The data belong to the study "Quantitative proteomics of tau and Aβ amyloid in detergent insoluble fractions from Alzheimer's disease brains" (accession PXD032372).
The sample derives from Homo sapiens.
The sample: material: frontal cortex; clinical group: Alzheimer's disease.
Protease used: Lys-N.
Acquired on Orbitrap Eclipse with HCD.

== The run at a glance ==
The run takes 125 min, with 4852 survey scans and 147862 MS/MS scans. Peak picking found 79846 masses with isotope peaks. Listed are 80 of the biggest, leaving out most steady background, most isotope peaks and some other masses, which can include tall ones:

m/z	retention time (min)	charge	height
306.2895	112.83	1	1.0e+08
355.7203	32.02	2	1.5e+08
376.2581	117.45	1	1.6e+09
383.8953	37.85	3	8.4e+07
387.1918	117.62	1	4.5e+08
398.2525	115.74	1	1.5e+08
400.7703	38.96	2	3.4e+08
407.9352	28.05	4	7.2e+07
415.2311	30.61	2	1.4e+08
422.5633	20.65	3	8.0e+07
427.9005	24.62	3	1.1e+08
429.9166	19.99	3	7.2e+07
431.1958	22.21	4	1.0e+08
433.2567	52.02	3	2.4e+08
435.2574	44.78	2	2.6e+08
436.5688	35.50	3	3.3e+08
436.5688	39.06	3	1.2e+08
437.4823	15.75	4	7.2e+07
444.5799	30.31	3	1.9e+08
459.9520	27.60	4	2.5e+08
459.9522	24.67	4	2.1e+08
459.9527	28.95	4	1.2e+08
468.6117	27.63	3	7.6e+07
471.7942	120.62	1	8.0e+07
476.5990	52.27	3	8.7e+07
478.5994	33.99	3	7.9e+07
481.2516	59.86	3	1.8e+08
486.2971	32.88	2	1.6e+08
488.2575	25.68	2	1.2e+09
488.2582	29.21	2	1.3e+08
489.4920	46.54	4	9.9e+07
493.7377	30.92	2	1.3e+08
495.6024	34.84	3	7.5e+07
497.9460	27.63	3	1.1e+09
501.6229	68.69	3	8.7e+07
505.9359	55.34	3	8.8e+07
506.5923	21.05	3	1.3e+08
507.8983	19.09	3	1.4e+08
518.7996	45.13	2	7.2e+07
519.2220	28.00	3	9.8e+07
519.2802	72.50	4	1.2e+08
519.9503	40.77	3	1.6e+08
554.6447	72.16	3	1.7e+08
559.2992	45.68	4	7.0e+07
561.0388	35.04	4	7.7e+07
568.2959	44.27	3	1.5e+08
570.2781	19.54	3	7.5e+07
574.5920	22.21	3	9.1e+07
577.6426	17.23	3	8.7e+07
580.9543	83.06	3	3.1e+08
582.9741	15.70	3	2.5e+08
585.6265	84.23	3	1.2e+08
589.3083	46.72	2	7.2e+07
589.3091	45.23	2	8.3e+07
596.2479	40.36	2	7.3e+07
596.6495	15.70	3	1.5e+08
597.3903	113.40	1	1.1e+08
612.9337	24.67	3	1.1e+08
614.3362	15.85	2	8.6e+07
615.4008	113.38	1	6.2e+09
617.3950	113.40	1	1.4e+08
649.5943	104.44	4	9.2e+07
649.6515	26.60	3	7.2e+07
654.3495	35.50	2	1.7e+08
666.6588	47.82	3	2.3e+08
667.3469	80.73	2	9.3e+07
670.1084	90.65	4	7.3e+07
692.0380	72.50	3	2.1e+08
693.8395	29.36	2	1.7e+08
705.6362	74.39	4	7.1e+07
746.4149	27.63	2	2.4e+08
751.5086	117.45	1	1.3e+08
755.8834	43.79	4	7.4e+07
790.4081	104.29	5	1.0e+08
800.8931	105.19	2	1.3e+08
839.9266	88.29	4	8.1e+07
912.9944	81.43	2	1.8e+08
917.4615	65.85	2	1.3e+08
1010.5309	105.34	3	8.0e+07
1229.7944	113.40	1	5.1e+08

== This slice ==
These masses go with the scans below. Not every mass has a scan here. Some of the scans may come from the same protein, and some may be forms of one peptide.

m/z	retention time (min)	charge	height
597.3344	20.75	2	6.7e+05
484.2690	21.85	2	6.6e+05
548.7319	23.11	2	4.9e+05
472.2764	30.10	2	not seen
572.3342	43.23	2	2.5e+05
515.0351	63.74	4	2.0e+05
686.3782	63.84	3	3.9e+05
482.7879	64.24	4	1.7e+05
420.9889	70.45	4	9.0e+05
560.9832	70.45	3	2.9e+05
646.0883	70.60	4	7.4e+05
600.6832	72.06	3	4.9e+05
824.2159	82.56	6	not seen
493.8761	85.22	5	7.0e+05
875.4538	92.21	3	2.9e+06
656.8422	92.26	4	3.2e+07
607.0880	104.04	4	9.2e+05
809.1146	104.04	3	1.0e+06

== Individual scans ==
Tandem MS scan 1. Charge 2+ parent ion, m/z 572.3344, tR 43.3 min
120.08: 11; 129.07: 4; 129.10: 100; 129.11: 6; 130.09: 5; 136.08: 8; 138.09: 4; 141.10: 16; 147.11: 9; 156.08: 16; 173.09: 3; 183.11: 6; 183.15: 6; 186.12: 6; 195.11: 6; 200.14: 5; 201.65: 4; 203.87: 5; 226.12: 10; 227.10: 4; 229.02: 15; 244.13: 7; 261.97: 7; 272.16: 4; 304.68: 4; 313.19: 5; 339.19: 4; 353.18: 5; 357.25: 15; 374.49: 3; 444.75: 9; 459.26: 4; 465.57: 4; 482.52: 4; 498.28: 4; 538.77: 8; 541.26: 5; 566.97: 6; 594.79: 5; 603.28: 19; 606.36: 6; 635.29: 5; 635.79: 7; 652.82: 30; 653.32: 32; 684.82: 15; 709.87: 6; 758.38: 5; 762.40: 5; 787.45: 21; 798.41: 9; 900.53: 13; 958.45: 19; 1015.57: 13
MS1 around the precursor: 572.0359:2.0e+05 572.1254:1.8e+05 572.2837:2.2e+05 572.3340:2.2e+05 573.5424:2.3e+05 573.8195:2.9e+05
Proposed peptide: KDLSTIEPLK
Confidence in the match: 0.65
Alternative assignments: KDISTLEPLK (0.30)
The I/L forms fit the peaks equally well.
Protein: Acidic leucine-rich nuclear phosphoprotein 32 family member A (ANP32A, P39687) (or a close relative)
Peak assignments, taking the likeliest candidate: y1-18 = 129.10, y1-17 = 130.09, y1 = 147.11, b2-18 = 226.12, b2-17 = 227.10, b2 = 244.13, y3 = 357.25, y7 = 787.45, y8 = 900.53, y9 = 1015.57

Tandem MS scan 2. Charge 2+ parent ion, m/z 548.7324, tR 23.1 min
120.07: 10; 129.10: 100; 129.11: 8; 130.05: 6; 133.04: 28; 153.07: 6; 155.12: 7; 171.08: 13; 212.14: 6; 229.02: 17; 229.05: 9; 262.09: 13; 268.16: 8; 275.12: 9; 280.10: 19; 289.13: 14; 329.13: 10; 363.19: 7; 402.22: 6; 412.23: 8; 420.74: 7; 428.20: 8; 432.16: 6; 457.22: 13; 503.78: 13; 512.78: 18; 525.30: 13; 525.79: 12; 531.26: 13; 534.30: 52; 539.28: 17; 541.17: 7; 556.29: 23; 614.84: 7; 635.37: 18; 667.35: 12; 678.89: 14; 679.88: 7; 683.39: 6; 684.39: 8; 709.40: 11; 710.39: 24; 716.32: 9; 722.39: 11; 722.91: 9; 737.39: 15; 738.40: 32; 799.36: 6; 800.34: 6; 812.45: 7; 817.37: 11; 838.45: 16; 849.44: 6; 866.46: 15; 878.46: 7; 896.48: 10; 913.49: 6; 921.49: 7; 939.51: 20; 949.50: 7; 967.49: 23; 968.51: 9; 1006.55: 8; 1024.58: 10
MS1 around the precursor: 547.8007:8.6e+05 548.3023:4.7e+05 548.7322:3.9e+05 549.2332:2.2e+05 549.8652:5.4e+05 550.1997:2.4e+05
Proposed peptide: KC[+57.0215]PAVC[+57.0215]TC[+57.0215]T
Confidence in the match: 0.99
Protein: Leucine-rich glioma-inactivated protein 1 (LGI1, O95970)
Peak assignments: y1 = 120.07, imm. C(cam) = 133.04, y2-18 = 262.09, y2 = 280.10, b2 = 289.13, b4 = 457.22, y4 = 541.17, b5 = 556.29, b6 = 716.32, b7-18 = 799.36, b7-17 = 800.34, b7 = 817.37

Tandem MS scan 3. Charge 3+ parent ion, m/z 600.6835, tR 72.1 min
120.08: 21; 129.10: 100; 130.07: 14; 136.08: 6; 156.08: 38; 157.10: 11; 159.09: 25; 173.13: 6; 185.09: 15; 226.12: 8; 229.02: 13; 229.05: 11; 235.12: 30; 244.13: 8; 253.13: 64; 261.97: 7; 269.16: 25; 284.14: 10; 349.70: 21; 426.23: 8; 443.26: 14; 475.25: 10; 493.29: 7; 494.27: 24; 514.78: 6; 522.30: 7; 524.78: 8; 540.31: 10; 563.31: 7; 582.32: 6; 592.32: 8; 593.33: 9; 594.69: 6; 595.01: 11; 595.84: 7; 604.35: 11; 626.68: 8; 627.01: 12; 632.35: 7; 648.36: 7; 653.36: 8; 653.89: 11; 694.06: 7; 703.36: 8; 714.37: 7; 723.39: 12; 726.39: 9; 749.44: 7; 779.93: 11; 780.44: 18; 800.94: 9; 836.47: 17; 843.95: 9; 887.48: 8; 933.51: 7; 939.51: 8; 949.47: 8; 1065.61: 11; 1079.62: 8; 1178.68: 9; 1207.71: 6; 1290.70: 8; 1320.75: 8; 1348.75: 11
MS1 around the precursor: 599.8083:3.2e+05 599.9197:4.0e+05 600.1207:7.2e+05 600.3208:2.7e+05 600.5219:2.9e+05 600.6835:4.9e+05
Proposed peptide: KLLERLPEVEVPQHL
Confidence in the match: 0.90
Protein: Nucleobindin-1 (NUCB1, Q02818)
Peak assignments: y2 = 269.16, y4 = 494.27, y5 = 593.33, precursor-18^3 = 594.69, precursor-17^3 = 595.01, b10-17^2 = 595.84, b10^2 = 604.35, b11^2 = 653.89, y12-18^2 = 714.37, y12^2 = 723.39, y13^2 = 779.93, y13^2 M+1 = 780.44, y14^2 = 836.47, b10 = 1207.71

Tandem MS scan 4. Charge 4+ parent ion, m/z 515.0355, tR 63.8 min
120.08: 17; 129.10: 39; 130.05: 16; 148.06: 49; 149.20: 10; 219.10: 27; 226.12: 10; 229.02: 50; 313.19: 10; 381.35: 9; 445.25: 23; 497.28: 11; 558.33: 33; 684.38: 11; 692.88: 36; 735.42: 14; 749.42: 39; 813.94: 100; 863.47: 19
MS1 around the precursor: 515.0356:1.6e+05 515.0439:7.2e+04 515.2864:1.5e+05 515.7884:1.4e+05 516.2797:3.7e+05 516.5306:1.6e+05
Proposed peptide: KKLELSDNRVSGGLEVLAE
Confidence in the match: 0.90
Protein: Acidic leucine-rich nuclear phosphoprotein 32 family member A (ANP32A, P39687)
Peak assignments: b2^2 = 129.10, y1-18 = 130.05, y1 = 148.06, y2 = 219.10, b13^2 = 692.88, b14^2 = 749.42, b15^2 = 813.94

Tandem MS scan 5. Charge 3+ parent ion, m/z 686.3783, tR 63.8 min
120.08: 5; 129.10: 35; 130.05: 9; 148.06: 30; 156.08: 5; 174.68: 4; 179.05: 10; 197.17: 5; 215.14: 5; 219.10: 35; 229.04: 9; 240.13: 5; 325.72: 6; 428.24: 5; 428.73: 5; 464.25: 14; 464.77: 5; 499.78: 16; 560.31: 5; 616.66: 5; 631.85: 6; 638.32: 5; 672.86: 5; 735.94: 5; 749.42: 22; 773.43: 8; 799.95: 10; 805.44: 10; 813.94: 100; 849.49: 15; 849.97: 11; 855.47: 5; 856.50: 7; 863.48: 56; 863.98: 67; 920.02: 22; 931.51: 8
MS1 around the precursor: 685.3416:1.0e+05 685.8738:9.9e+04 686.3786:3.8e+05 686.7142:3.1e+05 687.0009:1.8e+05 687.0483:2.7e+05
Same neutral mass as scan 4, in a different charge state and at about the same time. Shared peaks include that scan's b2^2, b14^2, b15^2, y1 and y2.
Proposed peptide: KKLELSDNRVSGGLEVLAE
Confidence in the match: 0.90
Protein: Acidic leucine-rich nuclear phosphoprotein 32 family member A (ANP32A, P39687)
Peak assignments: b2^2 = 129.10, y1-18 = 130.05, y1 = 148.06, y2 = 219.10, b14^2 = 749.42, b15^2 = 813.94, b16^2 = 863.48, b16^2 M+1 = 863.98, b17^2 = 920.02

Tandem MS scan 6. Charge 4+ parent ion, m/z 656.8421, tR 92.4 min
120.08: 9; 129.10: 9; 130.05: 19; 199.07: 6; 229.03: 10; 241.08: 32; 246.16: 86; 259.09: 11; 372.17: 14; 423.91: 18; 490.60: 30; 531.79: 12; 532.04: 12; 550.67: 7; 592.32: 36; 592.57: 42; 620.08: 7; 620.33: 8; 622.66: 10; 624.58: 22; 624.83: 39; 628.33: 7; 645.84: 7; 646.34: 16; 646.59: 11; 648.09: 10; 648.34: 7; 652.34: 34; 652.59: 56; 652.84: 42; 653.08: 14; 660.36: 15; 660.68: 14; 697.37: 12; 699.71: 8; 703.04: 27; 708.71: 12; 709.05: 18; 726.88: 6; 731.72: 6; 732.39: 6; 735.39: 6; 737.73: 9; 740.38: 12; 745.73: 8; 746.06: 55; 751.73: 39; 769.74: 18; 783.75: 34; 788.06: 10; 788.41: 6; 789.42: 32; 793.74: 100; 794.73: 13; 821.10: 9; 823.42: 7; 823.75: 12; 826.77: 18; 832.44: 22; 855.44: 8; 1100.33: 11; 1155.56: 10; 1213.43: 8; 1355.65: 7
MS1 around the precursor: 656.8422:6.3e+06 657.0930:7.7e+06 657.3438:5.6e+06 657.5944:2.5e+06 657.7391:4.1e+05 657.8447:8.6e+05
Proposed peptide: [+42.0106]-SELEQLRQEAEQLRNQIRDAR
Confidence in the match: 0.90
Protein: Guanine nucleotide-binding protein G(I)/G(S)/G(T) subunit beta-2 (GNB2, P62879)
Peak assignments: b1 = 130.05, b2-18 = 241.08, y2 = 246.16, b2 = 259.09, b3 = 372.17, y10^3 = 423.91, y12^3 = 490.60, y19^4 = 592.32, y19^4 M+1 = 592.57, y20^4 = 624.58, y20^4 M+1 = 624.83, y15^3 = 628.33, precursor-18^4 = 652.34, precursor-17^4 = 652.59, precursor-17^4 M+1 = 652.84, y17^3 = 708.71, y17^3 M+1 = 709.05, y12-17^2 = 726.88, y12^2 = 735.39, y18^3 = 751.73, y19^3 = 789.42, b19^3 = 793.74, y20^3 = 832.44, y7-17 = 855.44, b9 = 1155.56, b11 = 1355.65

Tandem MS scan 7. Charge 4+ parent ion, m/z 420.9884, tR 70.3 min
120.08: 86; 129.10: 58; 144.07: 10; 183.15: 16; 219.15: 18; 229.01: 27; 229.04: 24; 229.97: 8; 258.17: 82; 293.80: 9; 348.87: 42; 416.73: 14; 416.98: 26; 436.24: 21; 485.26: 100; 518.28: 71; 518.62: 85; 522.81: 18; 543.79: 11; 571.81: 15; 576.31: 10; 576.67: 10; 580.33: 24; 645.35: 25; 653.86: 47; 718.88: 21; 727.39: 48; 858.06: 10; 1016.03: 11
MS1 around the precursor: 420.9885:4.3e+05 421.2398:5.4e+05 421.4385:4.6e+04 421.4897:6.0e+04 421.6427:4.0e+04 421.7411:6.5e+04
Proposed peptide: KVFFDLMREIRAR
Confidence in the match: 0.99
Protein: Ras-related protein Ral-A (RALA, P11233)
Peak assignments: imm. F = 120.08, y4^2 = 258.17, y8^3 = 348.87, precursor-17^4 = 416.73, precursor-17^4 M+1 = 416.98, y10^3 = 436.24, y11^3 = 485.26, y12^3 = 518.28, y12^3 M+1 = 518.62, y8^2 = 522.81, y9-17^2 = 571.81, y9^2 = 580.33, y10-17^2 = 645.35, y10^2 = 653.86, y11-17^2 = 718.88, y11^2 = 727.39

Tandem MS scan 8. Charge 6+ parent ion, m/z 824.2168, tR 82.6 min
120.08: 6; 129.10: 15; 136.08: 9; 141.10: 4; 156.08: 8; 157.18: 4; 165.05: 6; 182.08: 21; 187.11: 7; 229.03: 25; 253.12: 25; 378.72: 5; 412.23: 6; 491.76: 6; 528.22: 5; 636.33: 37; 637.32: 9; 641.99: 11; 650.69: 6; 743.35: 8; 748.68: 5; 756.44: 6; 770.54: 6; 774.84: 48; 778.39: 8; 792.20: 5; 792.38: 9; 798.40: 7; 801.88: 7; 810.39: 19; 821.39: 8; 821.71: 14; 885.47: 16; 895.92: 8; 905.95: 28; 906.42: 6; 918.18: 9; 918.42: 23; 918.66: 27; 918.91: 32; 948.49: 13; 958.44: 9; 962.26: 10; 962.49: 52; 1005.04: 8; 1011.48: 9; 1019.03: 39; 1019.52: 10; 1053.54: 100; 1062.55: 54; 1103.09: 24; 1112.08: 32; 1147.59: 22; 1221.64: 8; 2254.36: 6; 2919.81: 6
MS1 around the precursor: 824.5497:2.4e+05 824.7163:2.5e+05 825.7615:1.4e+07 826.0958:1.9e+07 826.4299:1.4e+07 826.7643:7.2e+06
Proposed peptide: unassigned

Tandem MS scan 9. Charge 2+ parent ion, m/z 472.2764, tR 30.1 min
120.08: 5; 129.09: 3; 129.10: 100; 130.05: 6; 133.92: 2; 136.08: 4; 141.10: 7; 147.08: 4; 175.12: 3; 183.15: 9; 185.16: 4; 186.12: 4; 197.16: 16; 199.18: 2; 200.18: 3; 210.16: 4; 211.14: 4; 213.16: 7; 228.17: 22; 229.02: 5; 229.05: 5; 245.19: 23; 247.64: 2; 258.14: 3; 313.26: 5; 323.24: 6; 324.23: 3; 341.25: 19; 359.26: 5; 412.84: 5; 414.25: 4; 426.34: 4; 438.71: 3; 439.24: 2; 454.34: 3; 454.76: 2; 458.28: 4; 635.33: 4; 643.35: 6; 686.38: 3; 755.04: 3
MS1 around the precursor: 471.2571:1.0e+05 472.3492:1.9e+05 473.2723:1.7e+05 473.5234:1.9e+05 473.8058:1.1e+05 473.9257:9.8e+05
Proposed peptide: no confident match

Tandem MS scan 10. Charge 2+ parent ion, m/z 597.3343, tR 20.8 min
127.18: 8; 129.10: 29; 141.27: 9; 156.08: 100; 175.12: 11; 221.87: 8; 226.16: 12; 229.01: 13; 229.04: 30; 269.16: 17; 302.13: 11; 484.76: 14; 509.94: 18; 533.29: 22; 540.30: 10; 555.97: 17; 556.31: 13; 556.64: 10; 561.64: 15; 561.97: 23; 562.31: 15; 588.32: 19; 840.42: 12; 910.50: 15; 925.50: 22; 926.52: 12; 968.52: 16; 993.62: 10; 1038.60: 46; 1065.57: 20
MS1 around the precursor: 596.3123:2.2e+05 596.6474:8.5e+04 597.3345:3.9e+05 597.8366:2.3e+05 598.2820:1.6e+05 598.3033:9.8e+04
Proposed peptide: KPKGQN[+0.9840]SLALH
Confidence in the match: 0.65
Alternative assignments: KPKGQ[+0.9840]NSLALH (0.30)
The doubt is over which residue is modified.
Protein: Ras-related protein Ral-A (RALA, P11233)
Peak assignments, taking the likeliest candidate: y1 = 156.08, b2 = 226.16, y2 = 269.16, y9^2 = 484.76, y10^2 = 533.29, y8 = 840.42, b9 = 925.50, y9 = 968.52, b10 = 1038.60, y10 = 1065.57

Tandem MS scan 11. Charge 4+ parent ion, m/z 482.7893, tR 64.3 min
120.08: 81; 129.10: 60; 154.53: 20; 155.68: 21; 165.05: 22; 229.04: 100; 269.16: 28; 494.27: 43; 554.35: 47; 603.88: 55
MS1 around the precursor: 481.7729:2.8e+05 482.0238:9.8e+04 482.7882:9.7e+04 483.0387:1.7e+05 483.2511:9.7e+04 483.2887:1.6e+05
Proposed peptide: KKLLERLPEVEVPQHL
Confidence in the match: 0.90
Protein: Nucleobindin-1 (NUCB1, Q02818)
Peak assignments: b2^2 = 129.10, y2 = 269.16, y4 = 494.27, b9^2 = 554.35, b10^2 = 603.88

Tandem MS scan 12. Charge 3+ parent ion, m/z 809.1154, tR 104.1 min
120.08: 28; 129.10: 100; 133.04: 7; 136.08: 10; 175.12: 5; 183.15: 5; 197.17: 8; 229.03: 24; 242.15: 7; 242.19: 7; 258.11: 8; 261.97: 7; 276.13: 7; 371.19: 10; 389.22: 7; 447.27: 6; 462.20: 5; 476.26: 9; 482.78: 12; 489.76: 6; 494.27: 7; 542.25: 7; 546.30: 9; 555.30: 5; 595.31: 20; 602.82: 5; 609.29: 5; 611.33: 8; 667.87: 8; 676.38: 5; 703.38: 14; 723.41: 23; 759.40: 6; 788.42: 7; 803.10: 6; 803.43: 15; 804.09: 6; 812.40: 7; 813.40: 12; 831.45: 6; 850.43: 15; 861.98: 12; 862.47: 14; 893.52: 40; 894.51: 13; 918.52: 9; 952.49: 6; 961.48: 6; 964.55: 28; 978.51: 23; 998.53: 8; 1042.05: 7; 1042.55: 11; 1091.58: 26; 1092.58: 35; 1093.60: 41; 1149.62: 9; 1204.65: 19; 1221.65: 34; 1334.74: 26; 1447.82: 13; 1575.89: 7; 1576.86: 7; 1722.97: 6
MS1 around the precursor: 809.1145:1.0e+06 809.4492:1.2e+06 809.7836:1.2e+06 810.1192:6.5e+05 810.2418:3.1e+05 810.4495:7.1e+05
Proposed peptide: KITSC[+57.0215]IFQLLQEAGIKTAFTR
Confidence in the match: 0.99
Protein: Bifunctional phosphoribosylaminoimidazole carboxylase/phosphoribosylaminoimidazole succinocarboxamide synthetase (PAICS, P22234)
Peak assignments: imm. F = 120.08, imm. C(cam) = 133.04, y1 = 175.12, int(QL) = 242.15, b2 = 242.19, int(QE) = 258.11, int(FQ) = 276.13, int(LQE) = 371.19, int(IFQ) = 389.22, y8^2 = 447.27, int(ITSC[+57.0215]) = 462.20, y4-18 = 476.26, y9^2 = 482.78, b8^2 = 489.76, y4 = 494.27, b9^2 = 546.30, y5 = 595.31, y11-17^2 = 602.82, y11^2 = 611.33, y12^2 = 667.87, b6 = 703.38, y6 = 723.41, precursor-18^3 = 803.10, precursor-17^3 = 803.43, y15^2 = 861.98, y15^2 M+1 = 862.47, y8 = 893.52, y16^2 = 918.52, b8-17 = 961.48, y9 = 964.55, b8 = 978.51, y17^2 = 998.53, y18^2 = 1042.05, y18^2 M+1 = 1042.55, b9 = 1091.58, y19^2 = 1092.58, y10 = 1093.60, b10 = 1204.65, y11 = 1221.65, y12 = 1334.74, y13 = 1447.82, y14 = 1575.89, y15 = 1722.97

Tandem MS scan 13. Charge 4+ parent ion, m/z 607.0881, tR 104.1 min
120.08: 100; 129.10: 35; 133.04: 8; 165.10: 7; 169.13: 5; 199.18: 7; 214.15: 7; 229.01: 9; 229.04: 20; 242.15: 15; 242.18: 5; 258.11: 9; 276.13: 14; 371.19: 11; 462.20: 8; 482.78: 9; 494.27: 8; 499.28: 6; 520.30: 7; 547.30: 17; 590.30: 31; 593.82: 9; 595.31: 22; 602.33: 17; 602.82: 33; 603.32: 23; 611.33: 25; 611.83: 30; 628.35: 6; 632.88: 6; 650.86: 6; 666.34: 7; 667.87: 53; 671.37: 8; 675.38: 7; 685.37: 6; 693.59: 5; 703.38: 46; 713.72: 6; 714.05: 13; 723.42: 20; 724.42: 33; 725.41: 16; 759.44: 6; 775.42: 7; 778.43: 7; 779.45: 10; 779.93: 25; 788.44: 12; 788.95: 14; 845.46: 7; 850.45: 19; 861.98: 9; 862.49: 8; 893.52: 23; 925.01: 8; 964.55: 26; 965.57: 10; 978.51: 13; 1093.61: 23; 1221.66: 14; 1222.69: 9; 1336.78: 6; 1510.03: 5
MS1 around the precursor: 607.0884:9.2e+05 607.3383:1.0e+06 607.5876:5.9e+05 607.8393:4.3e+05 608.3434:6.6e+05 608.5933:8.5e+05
Same neutral mass as scan 12, at another charge and at about the same time. Shared peaks include that scan's y8, y9, y9^2, y10, y11, y11^2, y12^2 and y15^2.
Proposed peptide: KITSC[+57.0215]IFQLLQEAGIKTAFTR
Confidence in the match: 0.99
Protein: Bifunctional phosphoribosylaminoimidazole carboxylase/phosphoribosylaminoimidazole succinocarboxamide synthetase (PAICS, P22234)
Peak assignments: imm. F = 120.08, imm. C(cam) = 133.04, int(QL-28) = 214.15, int(QL) = 242.15, b2 = 242.18, int(QE) = 258.11, int(FQ) = 276.13, int(LQE) = 371.19, int(ITSC[+57.0215]) = 462.20, y9^2 = 482.78, y4 = 494.27, y10^2 = 547.30, b5 = 590.30, y5 = 595.31, y11-18^2 = 602.33, precursor-17^4 = 602.82, y11^2 = 611.33, y11^2 M+1 = 611.83, y12^2 = 667.87, a6 = 675.38, b6-18 = 685.37, b6 = 703.38, y6 = 723.42, y13^2 = 724.42, y14-18^2 = 779.45, y14-17^2 = 779.93, y14^2 = 788.44, y14^2 M+1 = 788.95, b7 = 850.45, y15^2 = 861.98, y8 = 893.52, y9 = 964.55, b8 = 978.51, y10 = 1093.61, y11 = 1221.66

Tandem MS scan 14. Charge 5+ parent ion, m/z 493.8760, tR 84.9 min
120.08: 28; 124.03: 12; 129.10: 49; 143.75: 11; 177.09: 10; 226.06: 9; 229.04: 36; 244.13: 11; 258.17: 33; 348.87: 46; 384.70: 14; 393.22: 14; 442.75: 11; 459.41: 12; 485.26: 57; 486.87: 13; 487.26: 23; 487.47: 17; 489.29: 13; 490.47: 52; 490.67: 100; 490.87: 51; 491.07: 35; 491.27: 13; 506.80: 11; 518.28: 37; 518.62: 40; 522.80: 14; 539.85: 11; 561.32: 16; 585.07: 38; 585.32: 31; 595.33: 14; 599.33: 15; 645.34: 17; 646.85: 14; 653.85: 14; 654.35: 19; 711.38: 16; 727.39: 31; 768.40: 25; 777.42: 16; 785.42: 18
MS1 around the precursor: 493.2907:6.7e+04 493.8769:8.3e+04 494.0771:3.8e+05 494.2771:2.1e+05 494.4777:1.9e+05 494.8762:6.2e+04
Against scan 7, this peptide measures about 784.42 Da heavier. Shared peaks include that scan's y4^2, y8^2, y8^3, y10^2, y11^2, y11^3 and y12^3.
Proposed peptide: KTRANVDKVFFDLMREIRAR
Confidence in the match: 0.90
Protein: Ras-related protein Ral-A (RALA, P11233)
Peak assignments: imm. F = 120.08, int(DK) = 244.13, y4^2 = 258.17, y8^3 = 348.87, b7-17^2 = 384.70, b7^2 = 393.22, y11^3 = 485.26, precursor-17^5 = 490.47, precursor-17^5 M+1 = 490.67, precursor-17^5 M+2 = 490.87, precursor-17^5 M+3 = 491.07, b9^2 = 506.80, y12^3 = 518.28, y12^3 M+1 = 518.62, y8^2 = 522.80, y14^3 = 599.33, b11-17^2 = 645.34, y10^2 = 653.85, y10^2 M+1 = 654.35, b12^2 = 711.38, y11^2 = 727.39, b7-17 = 768.40, b7 = 785.42

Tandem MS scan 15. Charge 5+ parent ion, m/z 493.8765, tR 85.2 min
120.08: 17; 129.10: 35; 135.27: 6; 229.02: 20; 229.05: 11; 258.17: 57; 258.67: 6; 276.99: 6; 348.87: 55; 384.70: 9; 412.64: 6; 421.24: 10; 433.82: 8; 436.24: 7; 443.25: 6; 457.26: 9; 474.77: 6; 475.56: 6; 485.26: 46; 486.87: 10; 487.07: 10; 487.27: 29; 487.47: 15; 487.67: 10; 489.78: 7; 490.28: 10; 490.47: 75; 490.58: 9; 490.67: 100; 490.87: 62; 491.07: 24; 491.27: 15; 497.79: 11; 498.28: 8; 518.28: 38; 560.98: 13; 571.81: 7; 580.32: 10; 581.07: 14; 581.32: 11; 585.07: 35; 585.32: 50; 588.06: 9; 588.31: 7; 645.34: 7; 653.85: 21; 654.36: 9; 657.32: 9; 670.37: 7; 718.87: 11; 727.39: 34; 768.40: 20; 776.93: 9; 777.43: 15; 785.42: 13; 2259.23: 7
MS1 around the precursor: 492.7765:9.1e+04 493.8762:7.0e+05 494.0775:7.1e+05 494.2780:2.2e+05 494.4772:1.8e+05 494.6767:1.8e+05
The same precursor as scan 14 and at about the same time. Recurring here: scan 14's b7, y4^2, y8^3, y11^2, y11^3 and y12^3.
Proposed peptide: KTRANVDKVFFDLMREIRAR
Confidence in the match: 0.90
Protein: Ras-related protein Ral-A (RALA, P11233)
Peak assignments: imm. F = 120.08, y4^2 = 258.17, y8^3 = 348.87, b7-17^2 = 384.70, b11^3 = 436.24, b8^2 = 457.26, y11^3 = 485.26, precursor-18^5 = 490.28, precursor-17^5 = 490.47, precursor-17^5 M+1 = 490.67, precursor-17^5 M+2 = 490.87, precursor-17^5 M+3 = 491.07, b9-18^2 = 497.79, b9-17^2 = 498.28, y12^3 = 518.28, y13^3 = 560.98, b10-17^2 = 571.81, y9^2 = 580.32, b11-17^2 = 645.34, b11^2 = 653.85, y16^3 = 670.37, y11-17^2 = 718.87, y11^2 = 727.39, b7-17 = 768.40, y12^2 = 776.93, y12^2 M+1 = 777.43, b7 = 785.42

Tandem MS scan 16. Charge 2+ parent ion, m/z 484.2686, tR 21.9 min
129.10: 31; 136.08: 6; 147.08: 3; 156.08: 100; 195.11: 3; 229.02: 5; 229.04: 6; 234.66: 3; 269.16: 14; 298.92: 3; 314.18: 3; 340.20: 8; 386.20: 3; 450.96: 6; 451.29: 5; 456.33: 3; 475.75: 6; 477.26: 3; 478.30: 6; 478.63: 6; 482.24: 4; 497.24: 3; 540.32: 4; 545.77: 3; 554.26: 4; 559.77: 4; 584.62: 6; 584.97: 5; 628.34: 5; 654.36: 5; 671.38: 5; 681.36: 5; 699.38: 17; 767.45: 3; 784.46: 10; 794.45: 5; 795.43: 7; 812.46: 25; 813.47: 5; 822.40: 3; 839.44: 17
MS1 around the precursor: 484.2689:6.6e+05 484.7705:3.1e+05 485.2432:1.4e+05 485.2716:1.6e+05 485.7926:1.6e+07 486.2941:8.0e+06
Proposed peptide: KGQNSLALH
Confidence in the match: 0.99
Protein: Ras-related protein Ral-A (RALA, P11233)
Peak assignments: y1 = 156.08, y2 = 269.16, b3 = 314.18, y3 = 340.20, int(NSLA) = 386.20, precursor-17^2 = 475.75, y5 = 540.32, b6 = 628.34, y6 = 654.36, a7 = 671.38, b7 = 699.38, b8-18 = 794.45, b8-17 = 795.43, b8 = 812.46, y8-17 = 822.40, y8 = 839.44

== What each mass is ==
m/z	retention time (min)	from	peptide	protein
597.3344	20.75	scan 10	KPKGQN[+0.9840]SLALH (site uncertain)	RALA
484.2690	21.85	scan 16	KGQNSLALH	RALA
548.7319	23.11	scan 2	KC[+57.0215]PAVC[+57.0215]TC[+57.0215]T	LGI1
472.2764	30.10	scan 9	unknown	-
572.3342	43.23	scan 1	KDLSTIEPLK (I or L uncertain)	ANP32A (or a close relative)
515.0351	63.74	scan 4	KKLELSDNRVSGGLEVLAE	ANP32A
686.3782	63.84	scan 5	KKLELSDNRVSGGLEVLAE	ANP32A
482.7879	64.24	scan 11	KKLLERLPEVEVPQHL	NUCB1
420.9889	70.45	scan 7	KVFFDLMREIRAR	RALA
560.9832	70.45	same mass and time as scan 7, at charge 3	KVFFDLMREIRAR	RALA
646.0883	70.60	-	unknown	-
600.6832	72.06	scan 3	KLLERLPEVEVPQHL	NUCB1
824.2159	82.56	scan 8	unknown	-
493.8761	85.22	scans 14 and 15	KTRANVDKVFFDLMREIRAR	RALA
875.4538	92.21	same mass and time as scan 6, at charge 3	[+42.0106]-SELEQLRQEAEQLRNQIRDAR	GNB2
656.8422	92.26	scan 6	[+42.0106]-SELEQLRQEAEQLRNQIRDAR	GNB2
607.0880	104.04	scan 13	KITSC[+57.0215]IFQLLQEAGIKTAFTR	PAICS
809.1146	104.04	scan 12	KITSC[+57.0215]IFQLLQEAGIKTAFTR	PAICS

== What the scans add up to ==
- Scans 1, 4 and 5: 2 peptides of Acidic leucine-rich nuclear phosphoprotein 32 family member A (ANP32A, P39687). These scans cover residues 67-85 and 101-110 of its 249 residues. 1 of the peptides could also come from a close relative.
- Scans 3 and 11: 2 peptides of Nucleobindin-1 (NUCB1, Q02818). These scans cover residues 446-461 of its 461 residues.
- Scans 7, 10, 14, 15 and 16: 4 peptides of Ras-related protein Ral-A (RALA, P11233). These scans cover residues 5-15 and 159-178 of its 206 residues.